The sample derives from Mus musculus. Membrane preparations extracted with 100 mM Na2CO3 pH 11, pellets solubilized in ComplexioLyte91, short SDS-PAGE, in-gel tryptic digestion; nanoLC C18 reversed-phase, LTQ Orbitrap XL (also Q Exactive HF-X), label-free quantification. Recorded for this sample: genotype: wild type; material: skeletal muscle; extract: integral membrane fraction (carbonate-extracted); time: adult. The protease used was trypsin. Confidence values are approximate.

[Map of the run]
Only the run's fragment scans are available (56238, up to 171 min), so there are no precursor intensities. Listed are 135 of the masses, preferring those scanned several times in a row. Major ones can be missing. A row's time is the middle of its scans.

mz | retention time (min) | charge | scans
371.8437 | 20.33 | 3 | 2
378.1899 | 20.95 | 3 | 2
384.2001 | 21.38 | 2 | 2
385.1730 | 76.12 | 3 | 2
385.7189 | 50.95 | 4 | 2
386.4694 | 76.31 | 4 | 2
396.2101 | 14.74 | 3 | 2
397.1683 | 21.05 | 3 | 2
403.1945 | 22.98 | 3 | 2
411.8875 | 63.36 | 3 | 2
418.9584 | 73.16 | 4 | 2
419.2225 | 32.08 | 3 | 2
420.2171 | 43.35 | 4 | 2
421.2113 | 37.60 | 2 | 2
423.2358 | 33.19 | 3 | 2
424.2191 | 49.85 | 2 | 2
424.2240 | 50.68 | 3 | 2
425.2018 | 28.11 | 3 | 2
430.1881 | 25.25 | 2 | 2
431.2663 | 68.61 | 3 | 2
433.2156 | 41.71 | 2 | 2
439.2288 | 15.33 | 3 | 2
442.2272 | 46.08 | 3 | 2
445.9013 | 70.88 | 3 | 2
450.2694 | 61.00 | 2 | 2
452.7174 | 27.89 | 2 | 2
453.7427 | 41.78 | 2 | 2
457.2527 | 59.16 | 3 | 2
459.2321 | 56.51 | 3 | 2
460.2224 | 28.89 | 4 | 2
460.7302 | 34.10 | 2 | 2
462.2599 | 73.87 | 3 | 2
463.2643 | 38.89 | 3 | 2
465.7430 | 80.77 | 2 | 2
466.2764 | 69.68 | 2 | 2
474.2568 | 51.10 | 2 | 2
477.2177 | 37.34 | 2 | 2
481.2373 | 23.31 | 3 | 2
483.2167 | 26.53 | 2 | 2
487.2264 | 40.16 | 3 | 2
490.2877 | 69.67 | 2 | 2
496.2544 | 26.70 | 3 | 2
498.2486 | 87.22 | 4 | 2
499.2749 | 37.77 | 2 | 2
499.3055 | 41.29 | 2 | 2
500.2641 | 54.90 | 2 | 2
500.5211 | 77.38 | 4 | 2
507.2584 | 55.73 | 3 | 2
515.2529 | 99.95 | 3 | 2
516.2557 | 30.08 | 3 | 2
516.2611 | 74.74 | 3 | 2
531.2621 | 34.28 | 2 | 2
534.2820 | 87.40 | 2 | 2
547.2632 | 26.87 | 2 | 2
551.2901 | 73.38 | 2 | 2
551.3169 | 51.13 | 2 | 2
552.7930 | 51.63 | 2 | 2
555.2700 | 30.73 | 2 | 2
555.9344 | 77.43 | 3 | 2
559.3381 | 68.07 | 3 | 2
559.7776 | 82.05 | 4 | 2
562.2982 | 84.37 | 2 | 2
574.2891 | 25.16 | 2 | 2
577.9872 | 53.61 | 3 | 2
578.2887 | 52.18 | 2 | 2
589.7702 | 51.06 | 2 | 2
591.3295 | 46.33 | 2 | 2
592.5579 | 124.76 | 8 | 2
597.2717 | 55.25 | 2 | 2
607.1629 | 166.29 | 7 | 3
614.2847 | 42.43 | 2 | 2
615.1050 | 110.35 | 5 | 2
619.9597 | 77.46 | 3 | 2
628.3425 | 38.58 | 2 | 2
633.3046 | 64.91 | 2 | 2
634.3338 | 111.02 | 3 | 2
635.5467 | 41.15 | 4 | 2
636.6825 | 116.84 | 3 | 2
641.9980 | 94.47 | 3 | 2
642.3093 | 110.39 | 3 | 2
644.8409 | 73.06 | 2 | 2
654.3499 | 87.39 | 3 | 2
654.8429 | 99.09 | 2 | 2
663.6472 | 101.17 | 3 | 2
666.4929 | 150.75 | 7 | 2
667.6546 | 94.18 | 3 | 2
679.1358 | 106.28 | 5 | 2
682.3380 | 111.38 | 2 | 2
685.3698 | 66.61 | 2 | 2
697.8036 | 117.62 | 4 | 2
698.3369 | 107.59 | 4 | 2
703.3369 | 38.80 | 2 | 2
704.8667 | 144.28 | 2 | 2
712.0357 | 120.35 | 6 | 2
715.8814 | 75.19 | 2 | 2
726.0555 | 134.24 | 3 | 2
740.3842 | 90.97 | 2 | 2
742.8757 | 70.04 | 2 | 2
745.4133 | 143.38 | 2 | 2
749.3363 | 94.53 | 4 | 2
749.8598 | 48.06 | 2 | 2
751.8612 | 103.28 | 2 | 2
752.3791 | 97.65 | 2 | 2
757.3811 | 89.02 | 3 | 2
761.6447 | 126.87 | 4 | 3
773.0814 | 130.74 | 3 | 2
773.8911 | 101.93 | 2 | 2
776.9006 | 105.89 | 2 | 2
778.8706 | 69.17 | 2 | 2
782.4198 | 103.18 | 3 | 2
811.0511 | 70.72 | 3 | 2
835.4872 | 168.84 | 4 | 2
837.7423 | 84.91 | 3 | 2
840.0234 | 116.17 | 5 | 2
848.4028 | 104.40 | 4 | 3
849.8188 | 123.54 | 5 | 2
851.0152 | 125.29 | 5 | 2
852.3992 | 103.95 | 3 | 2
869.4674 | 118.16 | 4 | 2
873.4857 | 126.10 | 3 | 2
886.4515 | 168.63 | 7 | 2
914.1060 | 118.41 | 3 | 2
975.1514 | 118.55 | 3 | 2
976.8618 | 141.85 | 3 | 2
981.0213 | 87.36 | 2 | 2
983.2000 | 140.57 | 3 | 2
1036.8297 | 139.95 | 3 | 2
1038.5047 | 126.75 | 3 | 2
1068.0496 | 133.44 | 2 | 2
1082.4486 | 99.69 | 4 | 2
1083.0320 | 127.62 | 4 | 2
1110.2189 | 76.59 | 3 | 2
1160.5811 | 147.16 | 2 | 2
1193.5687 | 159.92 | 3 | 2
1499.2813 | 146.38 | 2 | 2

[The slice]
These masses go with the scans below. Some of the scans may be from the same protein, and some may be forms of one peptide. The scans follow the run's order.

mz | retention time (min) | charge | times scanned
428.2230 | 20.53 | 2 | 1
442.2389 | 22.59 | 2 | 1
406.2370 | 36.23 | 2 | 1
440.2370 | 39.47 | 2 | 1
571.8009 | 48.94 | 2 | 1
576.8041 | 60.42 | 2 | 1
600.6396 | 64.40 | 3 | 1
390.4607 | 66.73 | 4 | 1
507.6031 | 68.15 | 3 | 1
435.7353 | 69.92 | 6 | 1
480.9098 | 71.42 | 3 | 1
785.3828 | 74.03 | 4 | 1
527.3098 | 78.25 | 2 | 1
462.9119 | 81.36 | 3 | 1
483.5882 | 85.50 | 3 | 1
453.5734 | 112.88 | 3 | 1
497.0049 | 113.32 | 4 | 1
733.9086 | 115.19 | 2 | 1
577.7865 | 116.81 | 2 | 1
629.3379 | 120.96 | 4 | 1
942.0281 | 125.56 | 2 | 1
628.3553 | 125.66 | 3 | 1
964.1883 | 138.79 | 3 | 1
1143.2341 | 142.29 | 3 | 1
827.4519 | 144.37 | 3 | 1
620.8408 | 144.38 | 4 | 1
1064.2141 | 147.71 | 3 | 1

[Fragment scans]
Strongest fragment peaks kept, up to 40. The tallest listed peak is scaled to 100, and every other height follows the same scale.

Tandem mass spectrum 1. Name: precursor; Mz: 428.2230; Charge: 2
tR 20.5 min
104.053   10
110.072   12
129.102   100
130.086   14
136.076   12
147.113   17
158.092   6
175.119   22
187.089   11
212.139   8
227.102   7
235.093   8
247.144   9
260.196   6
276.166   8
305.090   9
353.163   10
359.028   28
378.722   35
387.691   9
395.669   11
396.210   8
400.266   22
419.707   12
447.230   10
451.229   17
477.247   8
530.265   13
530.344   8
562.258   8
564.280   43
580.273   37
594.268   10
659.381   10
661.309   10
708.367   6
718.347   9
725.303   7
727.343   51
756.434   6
Peaks accounted for:
ion	m/z
y1-H2O	129.102
y1-NH3	130.086
imm Y	136.076
y1	147.113
y2	260.196
int. SGC(+57.02)	305.090
prec-NH3++	419.707
y4	477.247
y5	564.280
y6	727.343
Leading candidate: KYSGC(+57.02)LK
Conf.: firm

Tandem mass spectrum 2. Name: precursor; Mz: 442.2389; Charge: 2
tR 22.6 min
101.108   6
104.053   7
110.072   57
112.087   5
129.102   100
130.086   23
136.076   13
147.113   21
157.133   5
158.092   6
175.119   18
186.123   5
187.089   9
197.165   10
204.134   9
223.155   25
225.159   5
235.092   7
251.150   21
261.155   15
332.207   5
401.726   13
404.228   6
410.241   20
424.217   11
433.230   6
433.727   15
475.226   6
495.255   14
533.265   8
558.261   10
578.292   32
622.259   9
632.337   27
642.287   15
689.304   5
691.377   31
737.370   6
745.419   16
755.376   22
Peaks accounted for:
ion	m/z
a1	101.108
imm M	104.053
y1-H2O	129.102
y1-NH3	130.086
imm Y	136.076
y1	147.113
y2-H2O	186.123
y2	204.134
b2-NH3	225.159
y3	261.155
prec-CH4SO++	410.241
y4	424.217
prec-H2O++	433.230
prec-NH3++	433.727
y5	495.255
y6-CH4SO	578.292
y6	642.287
y7-CH4SO	691.377
b7	737.370
y7	755.376
Leading candidate: KLM(+15.99)AYGGK
Conf.: firm

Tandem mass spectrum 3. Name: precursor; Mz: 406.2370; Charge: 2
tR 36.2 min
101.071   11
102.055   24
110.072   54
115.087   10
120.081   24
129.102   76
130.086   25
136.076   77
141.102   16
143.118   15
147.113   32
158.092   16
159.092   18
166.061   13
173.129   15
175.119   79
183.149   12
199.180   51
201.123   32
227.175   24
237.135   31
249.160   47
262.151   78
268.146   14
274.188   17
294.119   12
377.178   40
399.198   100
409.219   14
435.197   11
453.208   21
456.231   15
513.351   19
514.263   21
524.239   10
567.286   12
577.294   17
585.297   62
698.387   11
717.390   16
Peaks accounted for:
ion	m/z
imm H	110.072
y1-H2O	129.102
y1-NH3	130.086
y1	147.113
a2	173.129
b2	201.123
b4-H2O	435.197
b4	453.208
Leading candidate: TVHS(+27.99)VIK
Conf.: speculative
Runners-up: LIVHSDK, speculative

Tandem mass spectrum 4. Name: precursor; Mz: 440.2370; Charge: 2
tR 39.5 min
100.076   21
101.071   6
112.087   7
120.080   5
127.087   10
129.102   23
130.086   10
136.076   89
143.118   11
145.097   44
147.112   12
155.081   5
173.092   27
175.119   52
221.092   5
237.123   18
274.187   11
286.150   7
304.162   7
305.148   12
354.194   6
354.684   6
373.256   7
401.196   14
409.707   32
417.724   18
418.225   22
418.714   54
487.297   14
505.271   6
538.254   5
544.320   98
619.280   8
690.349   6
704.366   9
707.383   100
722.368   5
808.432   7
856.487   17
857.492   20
Peaks accounted for:
ion	m/z
imm R-NH3	112.087
imm Y	136.076
a2	145.097
b2-H2O	155.081
b2	173.092
y1	175.119
int. YG	221.092
y2	274.187
y6++	354.194
y3	373.256
y4	487.297
y5	544.320
y6	707.383
y7	808.432
Leading candidate: ATYGNVVR
Conf.: firm

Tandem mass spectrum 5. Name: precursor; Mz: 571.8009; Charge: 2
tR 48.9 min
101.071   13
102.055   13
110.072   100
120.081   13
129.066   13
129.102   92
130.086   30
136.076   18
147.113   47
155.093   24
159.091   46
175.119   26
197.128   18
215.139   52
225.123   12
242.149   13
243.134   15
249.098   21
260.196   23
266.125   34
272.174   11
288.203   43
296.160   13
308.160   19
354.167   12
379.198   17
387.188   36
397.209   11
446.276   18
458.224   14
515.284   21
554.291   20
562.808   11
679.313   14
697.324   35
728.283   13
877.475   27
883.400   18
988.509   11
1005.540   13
Peaks accounted for:
ion	m/z
imm Q	101.071
imm H	110.072
y1-H2O	129.102
y1-NH3	130.086
y1	147.113
imm W	159.091
b2-NH3	249.098
y2	260.196
b2	266.125
y3	446.276
b7-H2O	679.313
b7	697.324
y8	877.475
b8	883.400
y9-NH3	988.509
y9	1005.540
Leading candidate: HQSSGTVWLK
Conf.: firm

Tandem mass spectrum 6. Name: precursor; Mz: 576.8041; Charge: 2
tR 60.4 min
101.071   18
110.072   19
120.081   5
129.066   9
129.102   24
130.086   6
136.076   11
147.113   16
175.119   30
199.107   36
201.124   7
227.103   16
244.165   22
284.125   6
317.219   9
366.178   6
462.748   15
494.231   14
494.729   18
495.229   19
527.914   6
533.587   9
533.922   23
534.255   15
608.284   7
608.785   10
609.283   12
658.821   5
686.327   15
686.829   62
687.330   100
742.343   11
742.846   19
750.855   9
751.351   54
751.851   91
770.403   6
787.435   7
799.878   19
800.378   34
Peaks accounted for:
ion	m/z
imm Q	101.071
imm H	110.072
y1-H2O	129.102
y1-NH3	130.086
y1	147.113
a2	201.124
y3	317.219
b3	366.178
y8++	462.748
b4	494.231
b5	608.284
y7-NH3	770.403
y7	787.435
Leading candidate: DLHQNLDGLK
Conf.: firm

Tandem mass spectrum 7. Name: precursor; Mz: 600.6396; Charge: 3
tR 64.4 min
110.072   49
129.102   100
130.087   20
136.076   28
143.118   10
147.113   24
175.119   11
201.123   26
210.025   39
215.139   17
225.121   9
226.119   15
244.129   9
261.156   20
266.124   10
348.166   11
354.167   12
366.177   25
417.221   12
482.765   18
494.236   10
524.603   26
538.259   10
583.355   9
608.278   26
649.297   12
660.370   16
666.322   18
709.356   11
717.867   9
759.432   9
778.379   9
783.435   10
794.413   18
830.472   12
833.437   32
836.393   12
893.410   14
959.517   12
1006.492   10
Compared with scan 6, the neutral mass is about 647.30 Da heavier. Recurring here: scan 6's b3, b4, b5 and y1.
Peaks accounted for:
ion	m/z
imm H	110.072
y1-H2O	129.102
y1-NH3	130.087
imm Y	136.076
y1	147.113
a2	201.123
y2-NH3	244.129
y2	261.156
int. HQ	266.124
b3-H2O	348.166
b3	366.177
y8++	482.765
b4	494.236
y13+++	524.603
y4	538.259
b5	608.278
y5-NH3	649.297
y5	666.322
y12-NH3++	709.356
y12++	717.867
y6	794.413
b7	836.393
b8	893.410
b9	1006.492
Leading candidate: DLHQNLDGLKQNYNK
Conf.: firm
Further peaks fit a co-eluting peptide: ELEAVQSAINK [z=2] - y6 660.370, y7 759.432, y8 830.472, y9 959.517

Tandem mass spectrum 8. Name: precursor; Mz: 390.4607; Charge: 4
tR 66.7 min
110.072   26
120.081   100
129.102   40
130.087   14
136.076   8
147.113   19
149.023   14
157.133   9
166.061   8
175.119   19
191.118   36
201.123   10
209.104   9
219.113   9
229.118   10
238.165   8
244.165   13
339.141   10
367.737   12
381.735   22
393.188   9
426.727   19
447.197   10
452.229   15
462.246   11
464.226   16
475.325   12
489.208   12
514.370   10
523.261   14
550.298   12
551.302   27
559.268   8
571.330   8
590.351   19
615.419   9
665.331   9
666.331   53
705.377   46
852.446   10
Peaks accounted for:
ion	m/z
imm H	110.072
imm F	120.081
y1-H2O	129.102
y1-NH3	130.087
y1	147.113
int. AF-CO	191.118
int. AF	219.113
y4++	238.165
b3	339.141
y7++	426.727
b4	452.229
y8++	462.246
y4	475.325
b5	523.261
y5	590.351
y6	705.377
y7	852.446
Leading candidate: NSHIAIAFDDTKVK
Conf.: firm

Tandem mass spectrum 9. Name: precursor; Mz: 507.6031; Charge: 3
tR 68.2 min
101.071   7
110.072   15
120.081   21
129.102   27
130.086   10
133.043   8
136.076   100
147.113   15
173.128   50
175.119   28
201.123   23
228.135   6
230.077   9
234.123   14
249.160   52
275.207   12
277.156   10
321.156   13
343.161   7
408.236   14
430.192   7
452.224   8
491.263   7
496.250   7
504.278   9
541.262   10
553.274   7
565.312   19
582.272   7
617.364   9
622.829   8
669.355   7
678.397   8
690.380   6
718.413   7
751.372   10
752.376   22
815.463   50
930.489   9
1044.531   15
Peaks accounted for:
ion	m/z
y1-H2O	129.102
y1-NH3	130.086
imm Y	136.076
y1	147.113
int. SL-CO	173.128
int. SL	201.123
int. LN	228.135
int. ND	230.077
a2	249.160
y2	275.207
b2	277.156
int. LND	343.161
y7++	408.236
int. SLND	430.192
y4	504.278
int. PTLND	541.262
y5	617.364
y11++	622.829
int. PTLNDK	669.355
y6	718.413
y7	815.463
y8	930.489
y9	1044.531
Leading candidate: LYSLNDPTLNDKK
Conf.: firm

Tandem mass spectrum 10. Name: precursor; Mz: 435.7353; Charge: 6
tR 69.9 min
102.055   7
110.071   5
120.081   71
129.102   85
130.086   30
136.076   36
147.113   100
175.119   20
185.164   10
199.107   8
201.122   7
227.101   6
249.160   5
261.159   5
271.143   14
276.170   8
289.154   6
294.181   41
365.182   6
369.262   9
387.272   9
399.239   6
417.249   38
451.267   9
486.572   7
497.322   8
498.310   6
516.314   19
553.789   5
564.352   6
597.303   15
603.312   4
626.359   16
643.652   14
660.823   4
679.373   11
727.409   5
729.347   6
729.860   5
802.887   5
Peaks accounted for:
ion	m/z
imm E	102.055
imm H	110.071
imm F	120.081
y1	175.119
a2	185.164
y12+++	486.572
y10++	603.312
y16+++	643.652
y11++	660.823
y12++	729.347
y13++	802.887
Leading candidate: IVIKPEPNLFHDGREHSVHVER at M+1
Conf.: good

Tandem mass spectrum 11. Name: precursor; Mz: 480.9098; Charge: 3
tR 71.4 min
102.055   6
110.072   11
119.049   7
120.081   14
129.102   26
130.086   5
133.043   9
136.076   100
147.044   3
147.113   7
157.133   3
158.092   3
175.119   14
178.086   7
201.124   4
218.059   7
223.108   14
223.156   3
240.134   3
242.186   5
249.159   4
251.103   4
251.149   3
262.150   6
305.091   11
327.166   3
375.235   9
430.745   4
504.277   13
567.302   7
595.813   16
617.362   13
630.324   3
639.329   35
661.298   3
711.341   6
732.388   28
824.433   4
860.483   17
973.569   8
Peaks accounted for:
ion	m/z
imm E	102.055
imm C(cam)	133.043
imm Y	136.076
y1-NH3	158.092
y1	175.119
int. IS	201.124
int. GC(+57.02)	218.059
a2	223.108
int. LK	242.186
b2	251.103
y2	262.150
int. SGC(+57.02)	305.091
y3	375.235
y7++	430.745
y4	504.277
y9++	567.302
y10++	595.813
y5	617.362
y11-H2O++	630.324
y11++	639.329
y6	732.388
y7	860.483
y8	973.569
Leading candidate: YSGC(+57.02)LKDIEISR
Conf.: firm

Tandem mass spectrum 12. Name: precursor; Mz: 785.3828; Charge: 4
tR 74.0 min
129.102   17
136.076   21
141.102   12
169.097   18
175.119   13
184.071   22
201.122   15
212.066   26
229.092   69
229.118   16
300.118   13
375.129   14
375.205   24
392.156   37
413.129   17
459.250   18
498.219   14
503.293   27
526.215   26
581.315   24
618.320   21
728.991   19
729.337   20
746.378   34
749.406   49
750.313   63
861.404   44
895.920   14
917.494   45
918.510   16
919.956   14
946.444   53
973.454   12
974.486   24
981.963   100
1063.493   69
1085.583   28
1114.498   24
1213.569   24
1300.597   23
Peaks accounted for:
ion	m/z
y1	175.119
a2	201.122
b2	229.118
int. SPD	300.118
y7++	375.205
y9++	459.250
y5	581.315
y7	749.406
y9	917.494
y20++	919.956
y11	1085.583
b10	1114.498
b11	1213.569
b12	1300.597
Leading candidate: VEEDEVRDAAVSPDLGAGGDAPAPAPAPAHTR
Conf.: good
Further peaks fit a co-eluting peptide: NNYATMRPDSTEIDQDTINR [z=3] - b2 229.092, b3 392.156, y4 503.293, y5 618.320, y6 746.378, y7 861.404, y8 974.486

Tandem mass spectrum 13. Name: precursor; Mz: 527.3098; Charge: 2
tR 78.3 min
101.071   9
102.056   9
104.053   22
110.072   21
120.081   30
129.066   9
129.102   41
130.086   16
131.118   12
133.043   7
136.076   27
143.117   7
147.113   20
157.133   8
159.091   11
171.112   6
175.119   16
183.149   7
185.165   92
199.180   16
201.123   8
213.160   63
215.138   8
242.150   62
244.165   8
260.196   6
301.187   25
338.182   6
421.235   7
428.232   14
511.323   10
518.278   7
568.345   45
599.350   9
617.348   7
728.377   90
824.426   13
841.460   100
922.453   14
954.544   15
Peaks accounted for:
ion	m/z
y1-H2O	129.102
y1-NH3	130.086
imm C(cam)	133.043
int. IG-CO	143.117
y1	147.113
int. IG	171.112
a2	185.165
b2	213.160
y2	244.165
y3	301.187
y8++	421.235
y5	511.323
y6	568.345
y7	728.377
y8-NH3	824.426
y8	841.460
y9	954.544
Leading candidate: VLLC(+57.02)GPIGPK
Conf.: firm

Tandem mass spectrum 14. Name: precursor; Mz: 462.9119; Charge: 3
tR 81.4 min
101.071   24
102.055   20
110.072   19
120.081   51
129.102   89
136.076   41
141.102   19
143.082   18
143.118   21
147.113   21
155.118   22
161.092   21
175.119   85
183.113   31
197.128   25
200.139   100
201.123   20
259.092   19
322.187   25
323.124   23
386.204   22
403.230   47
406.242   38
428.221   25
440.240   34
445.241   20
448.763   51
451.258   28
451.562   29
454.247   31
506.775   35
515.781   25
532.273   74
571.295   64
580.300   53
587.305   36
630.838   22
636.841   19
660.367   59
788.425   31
Peaks accounted for:
ion	m/z
imm Q	101.071
imm E	102.055
y1	175.119
a2	200.139
int. EE	259.092
y3-NH3	386.204
y3	403.230
y7++	451.258
y8-H2O++	506.775
y8++	515.781
y4	532.273
y9-H2O++	571.295
y9++	580.300
y10++	636.841
y5	660.367
y6	788.425
Leading candidate: NLEELQKEIDR
Conf.: firm

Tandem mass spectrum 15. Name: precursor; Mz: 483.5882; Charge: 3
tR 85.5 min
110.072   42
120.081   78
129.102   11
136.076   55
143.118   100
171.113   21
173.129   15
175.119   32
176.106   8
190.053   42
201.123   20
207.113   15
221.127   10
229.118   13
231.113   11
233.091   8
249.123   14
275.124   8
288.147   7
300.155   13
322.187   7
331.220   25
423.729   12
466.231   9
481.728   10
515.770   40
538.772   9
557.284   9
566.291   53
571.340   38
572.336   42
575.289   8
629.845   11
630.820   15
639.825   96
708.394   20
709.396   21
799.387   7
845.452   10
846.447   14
Peaks accounted for:
ion	m/z
imm F	120.081
a2	143.118
b2	171.113
int. TV-CO	173.129
y1	175.119
int. TV	201.123
int. FT-CO	221.127
int. ID	229.118
int. FT-H2O	231.113
int. FT	249.123
y4++	288.147
y2	331.220
y7++	466.231
y8++	515.770
y4-H2O	557.284
y9++	566.291
y4	575.289
y10-H2O++	630.820
y10++	639.825
Leading candidate: GIFTVQIDEDRR
Conf.: firm

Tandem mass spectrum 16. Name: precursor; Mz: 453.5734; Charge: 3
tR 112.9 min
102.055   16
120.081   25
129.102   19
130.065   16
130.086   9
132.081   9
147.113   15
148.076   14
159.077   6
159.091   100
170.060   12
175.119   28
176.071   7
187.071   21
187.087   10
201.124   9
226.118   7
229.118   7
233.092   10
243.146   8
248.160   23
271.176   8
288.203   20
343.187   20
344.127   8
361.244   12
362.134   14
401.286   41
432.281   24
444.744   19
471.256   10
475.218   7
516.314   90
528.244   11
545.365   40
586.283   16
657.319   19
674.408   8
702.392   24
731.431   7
Peaks accounted for:
ion	m/z
int. DA-CO	159.077
imm W	159.091
y1	175.119
int. DA	187.071
int. LD-CO	201.124
b2-NH3	226.118
int. LD	229.118
b2	243.146
y2-NH3	271.176
y2	288.203
y5-NH3++	343.187
y3	401.286
b4	471.256
y4	516.314
b5	586.283
b6	657.319
y5	702.392
Leading candidate: NKLDDAWDLLR
Conf.: firm

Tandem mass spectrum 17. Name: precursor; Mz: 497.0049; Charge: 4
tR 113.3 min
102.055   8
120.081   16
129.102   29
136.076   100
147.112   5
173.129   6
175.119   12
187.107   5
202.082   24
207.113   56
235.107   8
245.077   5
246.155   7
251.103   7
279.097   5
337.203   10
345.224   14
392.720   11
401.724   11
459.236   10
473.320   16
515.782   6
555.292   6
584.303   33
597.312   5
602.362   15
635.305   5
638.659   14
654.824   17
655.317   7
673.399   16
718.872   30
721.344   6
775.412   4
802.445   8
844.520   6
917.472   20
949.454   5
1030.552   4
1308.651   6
Peaks accounted for:
ion	m/z
imm E	102.055
imm Y	136.076
y1	175.119
int. SN	202.082
a2	207.113
b2	235.107
int. DE	245.077
y2	246.155
int. YS	251.103
int. DY	279.097
y6++	337.203
y3	345.224
y7-H2O++	392.720
y7++	401.724
y8++	459.236
y4	473.320
y9++	515.782
y14+++	555.292
y15+++	584.303
y10++	597.312
y5	602.362
y16+++	638.659
y11++	654.824
y6	673.399
y12++	718.872
y13++	775.412
y7	802.445
y8	917.472
y9	1030.552
y11	1308.651
Leading candidate: AYSNIKDYIDEAEKVAR
Conf.: firm

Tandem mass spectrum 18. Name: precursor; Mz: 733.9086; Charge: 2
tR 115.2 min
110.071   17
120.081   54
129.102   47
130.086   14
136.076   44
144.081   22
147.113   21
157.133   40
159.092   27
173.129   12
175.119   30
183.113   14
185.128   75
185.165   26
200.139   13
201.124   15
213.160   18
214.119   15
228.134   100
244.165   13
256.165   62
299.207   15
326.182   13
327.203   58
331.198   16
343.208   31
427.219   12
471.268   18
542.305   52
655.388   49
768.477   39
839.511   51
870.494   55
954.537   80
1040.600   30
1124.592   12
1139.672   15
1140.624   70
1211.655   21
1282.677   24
Peaks accounted for:
ion	m/z
a2	157.133
imm W	159.092
y1	175.119
b2	185.128
int. AAA	214.119
b3	256.165
a4	299.207
y3-NH3	326.182
b4	327.203
y3	343.208
y4	471.268
y5	542.305
y6	655.388
y7	768.477
y8	839.511
y9	954.537
y10	1140.624
y11	1211.655
Leading candidate: LAAAWDALIAQPAR
Conf.: firm
Further peaks fit a co-eluting peptide: LNVVGIPSEIISPK [z=2] - y1 147.113, b2 228.134, y2 244.165, y3 331.198, y8 870.494, y10 1040.600, y11 1139.672

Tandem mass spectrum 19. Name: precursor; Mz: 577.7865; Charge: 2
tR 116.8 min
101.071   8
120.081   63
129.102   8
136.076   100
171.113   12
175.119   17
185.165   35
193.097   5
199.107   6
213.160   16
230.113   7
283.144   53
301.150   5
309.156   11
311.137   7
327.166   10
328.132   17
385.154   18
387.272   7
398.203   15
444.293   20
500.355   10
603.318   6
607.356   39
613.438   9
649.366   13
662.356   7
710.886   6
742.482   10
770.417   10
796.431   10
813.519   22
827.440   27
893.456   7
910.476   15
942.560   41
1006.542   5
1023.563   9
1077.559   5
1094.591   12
Peaks accounted for:
ion	m/z
imm Y	136.076
y1	175.119
b3	328.132
b4	385.154
y3	387.272
y4	444.293
y5	607.356
y6	770.417
y7	827.440
Leading candidate: C(+39.99)ALGYYGIVR
Conf.: fair

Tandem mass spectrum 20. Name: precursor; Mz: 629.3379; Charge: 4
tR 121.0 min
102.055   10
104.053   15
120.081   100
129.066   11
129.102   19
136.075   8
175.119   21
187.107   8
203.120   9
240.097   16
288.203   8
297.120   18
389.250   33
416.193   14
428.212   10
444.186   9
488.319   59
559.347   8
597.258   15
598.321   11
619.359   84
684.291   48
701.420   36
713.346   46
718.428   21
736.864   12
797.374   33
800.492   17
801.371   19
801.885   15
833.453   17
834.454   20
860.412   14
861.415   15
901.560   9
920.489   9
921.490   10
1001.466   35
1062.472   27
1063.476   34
Peaks accounted for:
ion	m/z
imm E	102.055
y1-H2O	129.102
y5	559.347
y7	701.420
b13++	736.864
y8	800.492
b14++	801.371
y17++	921.490
Leading candidate: SKDLQTQKEVAEDELVAAEGLLK
Conf.: good

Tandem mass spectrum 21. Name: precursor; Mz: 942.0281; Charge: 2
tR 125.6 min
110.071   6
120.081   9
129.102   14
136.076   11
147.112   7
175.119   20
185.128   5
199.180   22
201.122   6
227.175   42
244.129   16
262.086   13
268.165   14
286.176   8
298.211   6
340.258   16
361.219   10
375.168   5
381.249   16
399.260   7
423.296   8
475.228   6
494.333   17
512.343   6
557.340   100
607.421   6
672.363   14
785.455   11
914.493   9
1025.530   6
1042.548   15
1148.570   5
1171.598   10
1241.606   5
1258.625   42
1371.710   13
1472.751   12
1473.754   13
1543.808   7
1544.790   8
Peaks accounted for:
ion	m/z
y1	175.119
int. LA	185.128
a2	199.180
int. IS	201.122
b2	227.175
int. LAT-H2O	268.165
int. LAT	286.176
int. LLA	298.211
b3	340.258
y3	361.219
int. LLAT	399.260
b5-H2O	494.333
b5	512.343
y5	557.340
b6-H2O	607.421
y6	672.363
y7	785.455
y8	914.493
y9-NH3	1025.530
y9	1042.548
y10	1171.598
y11-NH3	1241.606
y11	1258.625
y12	1371.710
y13	1472.751
y13 M+1	1473.754
y14	1543.808
Leading candidate: LLLATISEQELDPVSVR
Conf.: firm

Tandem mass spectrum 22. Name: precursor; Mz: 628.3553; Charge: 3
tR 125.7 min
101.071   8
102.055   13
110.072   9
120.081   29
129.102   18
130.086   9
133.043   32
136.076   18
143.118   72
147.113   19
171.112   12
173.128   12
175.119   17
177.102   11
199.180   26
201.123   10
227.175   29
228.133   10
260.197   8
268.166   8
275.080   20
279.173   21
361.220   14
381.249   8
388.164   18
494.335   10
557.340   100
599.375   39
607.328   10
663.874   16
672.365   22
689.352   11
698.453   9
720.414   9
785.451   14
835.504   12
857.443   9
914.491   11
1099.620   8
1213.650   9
The same neutral mass as scan 21, in a different charge state and at about the same time. Shared peaks include scan 21's b2, y1, y3, y5, y6, y7 and y8.
Peaks accounted for:
ion	m/z
imm Q	101.071
imm E	102.055
y1	175.119
a2	199.180
b2	227.175
y5++	279.173
y3	361.220
b5-H2O	494.335
y5	557.340
y6	672.365
y7	785.451
y8	914.491
Leading candidate: LLLATISEQELDPVSVR
Conf.: good
Further peaks fit a co-eluting peptide: GIC(+57.02)NLLNTYHVPELIK [z=3] - y1 147.113, b2 171.112, y2 260.197, y5 599.375, y7 835.504, y9 1099.620, y10 1213.650

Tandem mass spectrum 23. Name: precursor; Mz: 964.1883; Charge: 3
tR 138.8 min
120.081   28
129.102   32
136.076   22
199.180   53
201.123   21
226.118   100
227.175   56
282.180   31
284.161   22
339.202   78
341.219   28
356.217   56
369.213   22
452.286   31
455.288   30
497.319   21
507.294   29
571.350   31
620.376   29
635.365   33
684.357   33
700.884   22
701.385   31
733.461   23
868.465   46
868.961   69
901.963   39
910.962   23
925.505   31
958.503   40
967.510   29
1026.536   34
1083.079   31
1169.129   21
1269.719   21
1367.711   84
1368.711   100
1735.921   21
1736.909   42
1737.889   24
Peaks accounted for:
ion	m/z
a2	199.180
b2	227.175
b3	356.217
b4	455.288
y16++	868.961
y17++	925.505
y19++	1026.536
y20++	1083.079
y22++	1169.129
y12	1368.711
y16	1736.909
Leading candidate: LLEVVTAISDIPTGIPVHLELASMTN(+0.98)R
Conf.: tentative

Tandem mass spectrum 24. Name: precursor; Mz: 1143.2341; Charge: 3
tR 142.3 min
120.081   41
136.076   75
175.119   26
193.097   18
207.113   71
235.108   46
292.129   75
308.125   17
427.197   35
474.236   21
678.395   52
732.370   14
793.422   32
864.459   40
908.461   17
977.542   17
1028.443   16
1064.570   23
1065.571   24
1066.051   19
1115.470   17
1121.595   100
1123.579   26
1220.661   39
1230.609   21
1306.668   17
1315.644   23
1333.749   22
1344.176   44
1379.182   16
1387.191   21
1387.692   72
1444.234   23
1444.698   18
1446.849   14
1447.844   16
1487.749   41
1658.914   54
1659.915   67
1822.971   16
Peaks accounted for:
ion	m/z
imm F	120.081
imm Y	136.076
y1	175.119
a2	207.113
b2	235.108
b3	292.129
int. GYS	308.125
y6	678.395
y7	793.422
y8	864.459
y9	977.542
y10	1064.570
y10 M+1	1065.571
y11	1121.595
y12	1220.661
y13	1333.749
y27++	1387.191
y16	1658.914
y16 M+1	1659.915
Leading candidate: SFGYSLSGGLDVDGNHYPDLLVGSLADTAALFR
Conf.: good

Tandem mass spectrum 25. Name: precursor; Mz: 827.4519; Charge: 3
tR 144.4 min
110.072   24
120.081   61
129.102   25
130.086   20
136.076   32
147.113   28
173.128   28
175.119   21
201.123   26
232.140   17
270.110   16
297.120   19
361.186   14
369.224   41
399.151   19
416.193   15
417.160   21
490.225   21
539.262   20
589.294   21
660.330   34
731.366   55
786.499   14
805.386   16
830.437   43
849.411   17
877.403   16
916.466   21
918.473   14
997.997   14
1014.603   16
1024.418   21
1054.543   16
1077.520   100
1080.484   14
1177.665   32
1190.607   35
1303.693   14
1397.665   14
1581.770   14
Peaks accounted for:
ion	m/z
imm H	110.072
imm F	120.081
y1-H2O	129.102
y1-NH3	130.086
imm Y	136.076
y1	147.113
a2	173.128
b2	201.123
b9++	539.262
y6	786.499
b7	849.411
b15++	916.466
b16++	997.997
y8	1014.603
b17++	1054.543
b9	1077.520
y9	1177.665
b10	1190.607
b11	1303.693
b13	1581.770
Leading candidate: TVTREDFLDILYDIHYILIK
Conf.: firm

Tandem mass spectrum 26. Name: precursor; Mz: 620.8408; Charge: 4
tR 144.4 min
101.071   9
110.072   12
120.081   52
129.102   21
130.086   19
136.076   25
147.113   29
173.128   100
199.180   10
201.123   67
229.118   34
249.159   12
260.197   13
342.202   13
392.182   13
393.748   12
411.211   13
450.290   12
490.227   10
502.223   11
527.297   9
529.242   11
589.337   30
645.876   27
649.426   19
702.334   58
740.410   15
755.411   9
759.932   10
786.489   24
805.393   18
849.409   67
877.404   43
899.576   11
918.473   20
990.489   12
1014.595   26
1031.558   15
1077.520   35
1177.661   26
Same neutral mass as scan 25, at another charge and at about the same time. Shared peaks include that scan's b2, b7, b9, y1, y6, y8 and y9.
Peaks accounted for:
ion	m/z
imm H	110.072
imm F	120.081
y1-H2O	129.102
y1-NH3	130.086
imm Y	136.076
y1	147.113
a2	173.128
b2	201.123
int. LD	229.118
y2	260.197
int. LDI	342.202
int. LYD	392.182
y6++	393.748
y7++	450.290
int. TRED	502.223
int. IHYI	527.297
int. YDIH	529.242
y9++	589.337
y10++	645.876
y5	649.426
b6	702.334
y12++	759.932
y6	786.489
b7	849.409
y7	899.576
y8	1014.595
b9	1077.520
y9	1177.661
Leading candidate: TVTREDFLDILYDIHYILIK
Conf.: firm

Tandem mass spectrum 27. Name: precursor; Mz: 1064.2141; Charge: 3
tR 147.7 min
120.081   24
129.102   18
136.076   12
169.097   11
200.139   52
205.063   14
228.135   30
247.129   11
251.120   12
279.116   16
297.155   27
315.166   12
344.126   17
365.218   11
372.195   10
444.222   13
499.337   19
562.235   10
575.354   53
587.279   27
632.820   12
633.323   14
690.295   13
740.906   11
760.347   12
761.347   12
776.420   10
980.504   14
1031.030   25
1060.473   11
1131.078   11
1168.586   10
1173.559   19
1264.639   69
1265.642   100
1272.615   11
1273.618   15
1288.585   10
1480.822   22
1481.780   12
Peaks accounted for:
ion	m/z
imm F	120.081
y1-H2O	129.102
a2	200.139
b2	228.135
int. AQP	297.155
int. INS	315.166
int. PMD	344.126
y3	365.218
int. PAFQ	444.222
int. PMDFA	562.235
y5	575.354
y11++	632.820
y11++ M+1	633.323
int. PMDFAQ	690.295
b10	1173.559
y11	1264.639
y11 M+1	1265.642
Leading candidate: NIPAFQGC(+57.02)VWNLVINSIPMDFAQPIAFK
Conf.: tentative

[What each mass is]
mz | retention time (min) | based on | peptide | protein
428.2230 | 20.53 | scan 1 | KYSGC(+57.02)LK | Lama2
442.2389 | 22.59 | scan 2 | KLM(+15.99)AYGGK | Lama2
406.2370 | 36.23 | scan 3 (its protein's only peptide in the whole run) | TVHS(+27.99)VIK (only a guess) | Galnt7, if the peptide is right (rests on one peptide)
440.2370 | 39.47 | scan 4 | ATYGNVVR | Lama2
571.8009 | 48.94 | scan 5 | HQSSGTVWLK | Itga7
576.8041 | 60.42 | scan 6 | DLHQNLDGLK | Lama2
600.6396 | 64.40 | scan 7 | DLHQNLDGLKQNYNK | Lama2
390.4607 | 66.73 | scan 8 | NSHIAIAFDDTKVK | Lama2
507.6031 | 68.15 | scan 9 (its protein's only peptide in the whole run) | LYSLNDPTLNDKK | Popdc1 (rests on one peptide)
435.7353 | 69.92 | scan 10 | IVIKPEPNLFHDGREHSVHVER at M+1 | Lama2
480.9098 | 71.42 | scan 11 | YSGC(+57.02)LKDIEISR | Lama2
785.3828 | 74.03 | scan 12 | VEEDEVRDAAVSPDLGAGGDAPAPAPAPAHTR | Dgat1
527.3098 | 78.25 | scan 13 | VLLC(+57.02)GPIGPK | Adpgk
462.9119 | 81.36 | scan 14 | NLEELQKEIDR | Lama2
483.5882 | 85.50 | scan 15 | GIFTVQIDEDRR | Lama2
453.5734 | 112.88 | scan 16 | NKLDDAWDLLR | Lama2
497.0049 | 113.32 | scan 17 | AYSNIKDYIDEAEKVAR | Lama2
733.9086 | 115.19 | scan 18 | LAAAWDALIAQPAR | Adpgk
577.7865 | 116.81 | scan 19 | C(+39.99)ALGYYGIVR (uncertain) | Lama2, if the peptide is right
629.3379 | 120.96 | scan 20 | SKDLQTQKEVAEDELVAAEGLLK | Lama2
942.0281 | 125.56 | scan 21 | LLLATISEQELDPVSVR | Itga7
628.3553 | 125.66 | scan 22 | LLLATISEQELDPVSVR | Itga7
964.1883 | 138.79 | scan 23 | LLEVVTAISDIPTGIPVHLELASMTN(+0.98)R (uncertain) | Adpgk, if the peptide is right
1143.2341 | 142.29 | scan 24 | SFGYSLSGGLDVDGNHYPDLLVGSLADTAALFR | Itga7
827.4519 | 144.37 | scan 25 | TVTREDFLDILYDIHYILIK | Lama2
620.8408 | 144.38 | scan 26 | TVTREDFLDILYDIHYILIK | Lama2
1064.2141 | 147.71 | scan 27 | NIPAFQGC(+57.02)VWNLVINSIPMDFAQPIAFK (uncertain) | Lama2, if the peptide is right

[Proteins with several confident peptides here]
- Scans 1, 2, 4, 6, 7, 8, 10, 11, 14, 15, 16, 17, 20, 25 and 26: 14 peptides of Laminin subunit alpha-2 (Lama2, Q60675). These scans cover residues 1241-1248, 1319-1346, 1709-1719, 1726-1748, 1777-1787, 1923-1939, 2053-2067, 2487-2499, 2605-2626, 2629-2640 and 2767-2780 of its 3118 residues. Scans 19 and 27 may belong here too.
- Scans 5, 21, 22 and 24: 3 peptides of Integrin alpha-7 (Itga7, Q61738). These scans cover residues 482-514, 599-608 and 826-842 of its 1179 residues.
- Scans 13 and 18: 2 peptides of ADP-dependent glucokinase (Adpgk, Q8VDL4). These scans cover residues 57-70 and 175-184 of its 496 residues. Scan 23 may belong here too.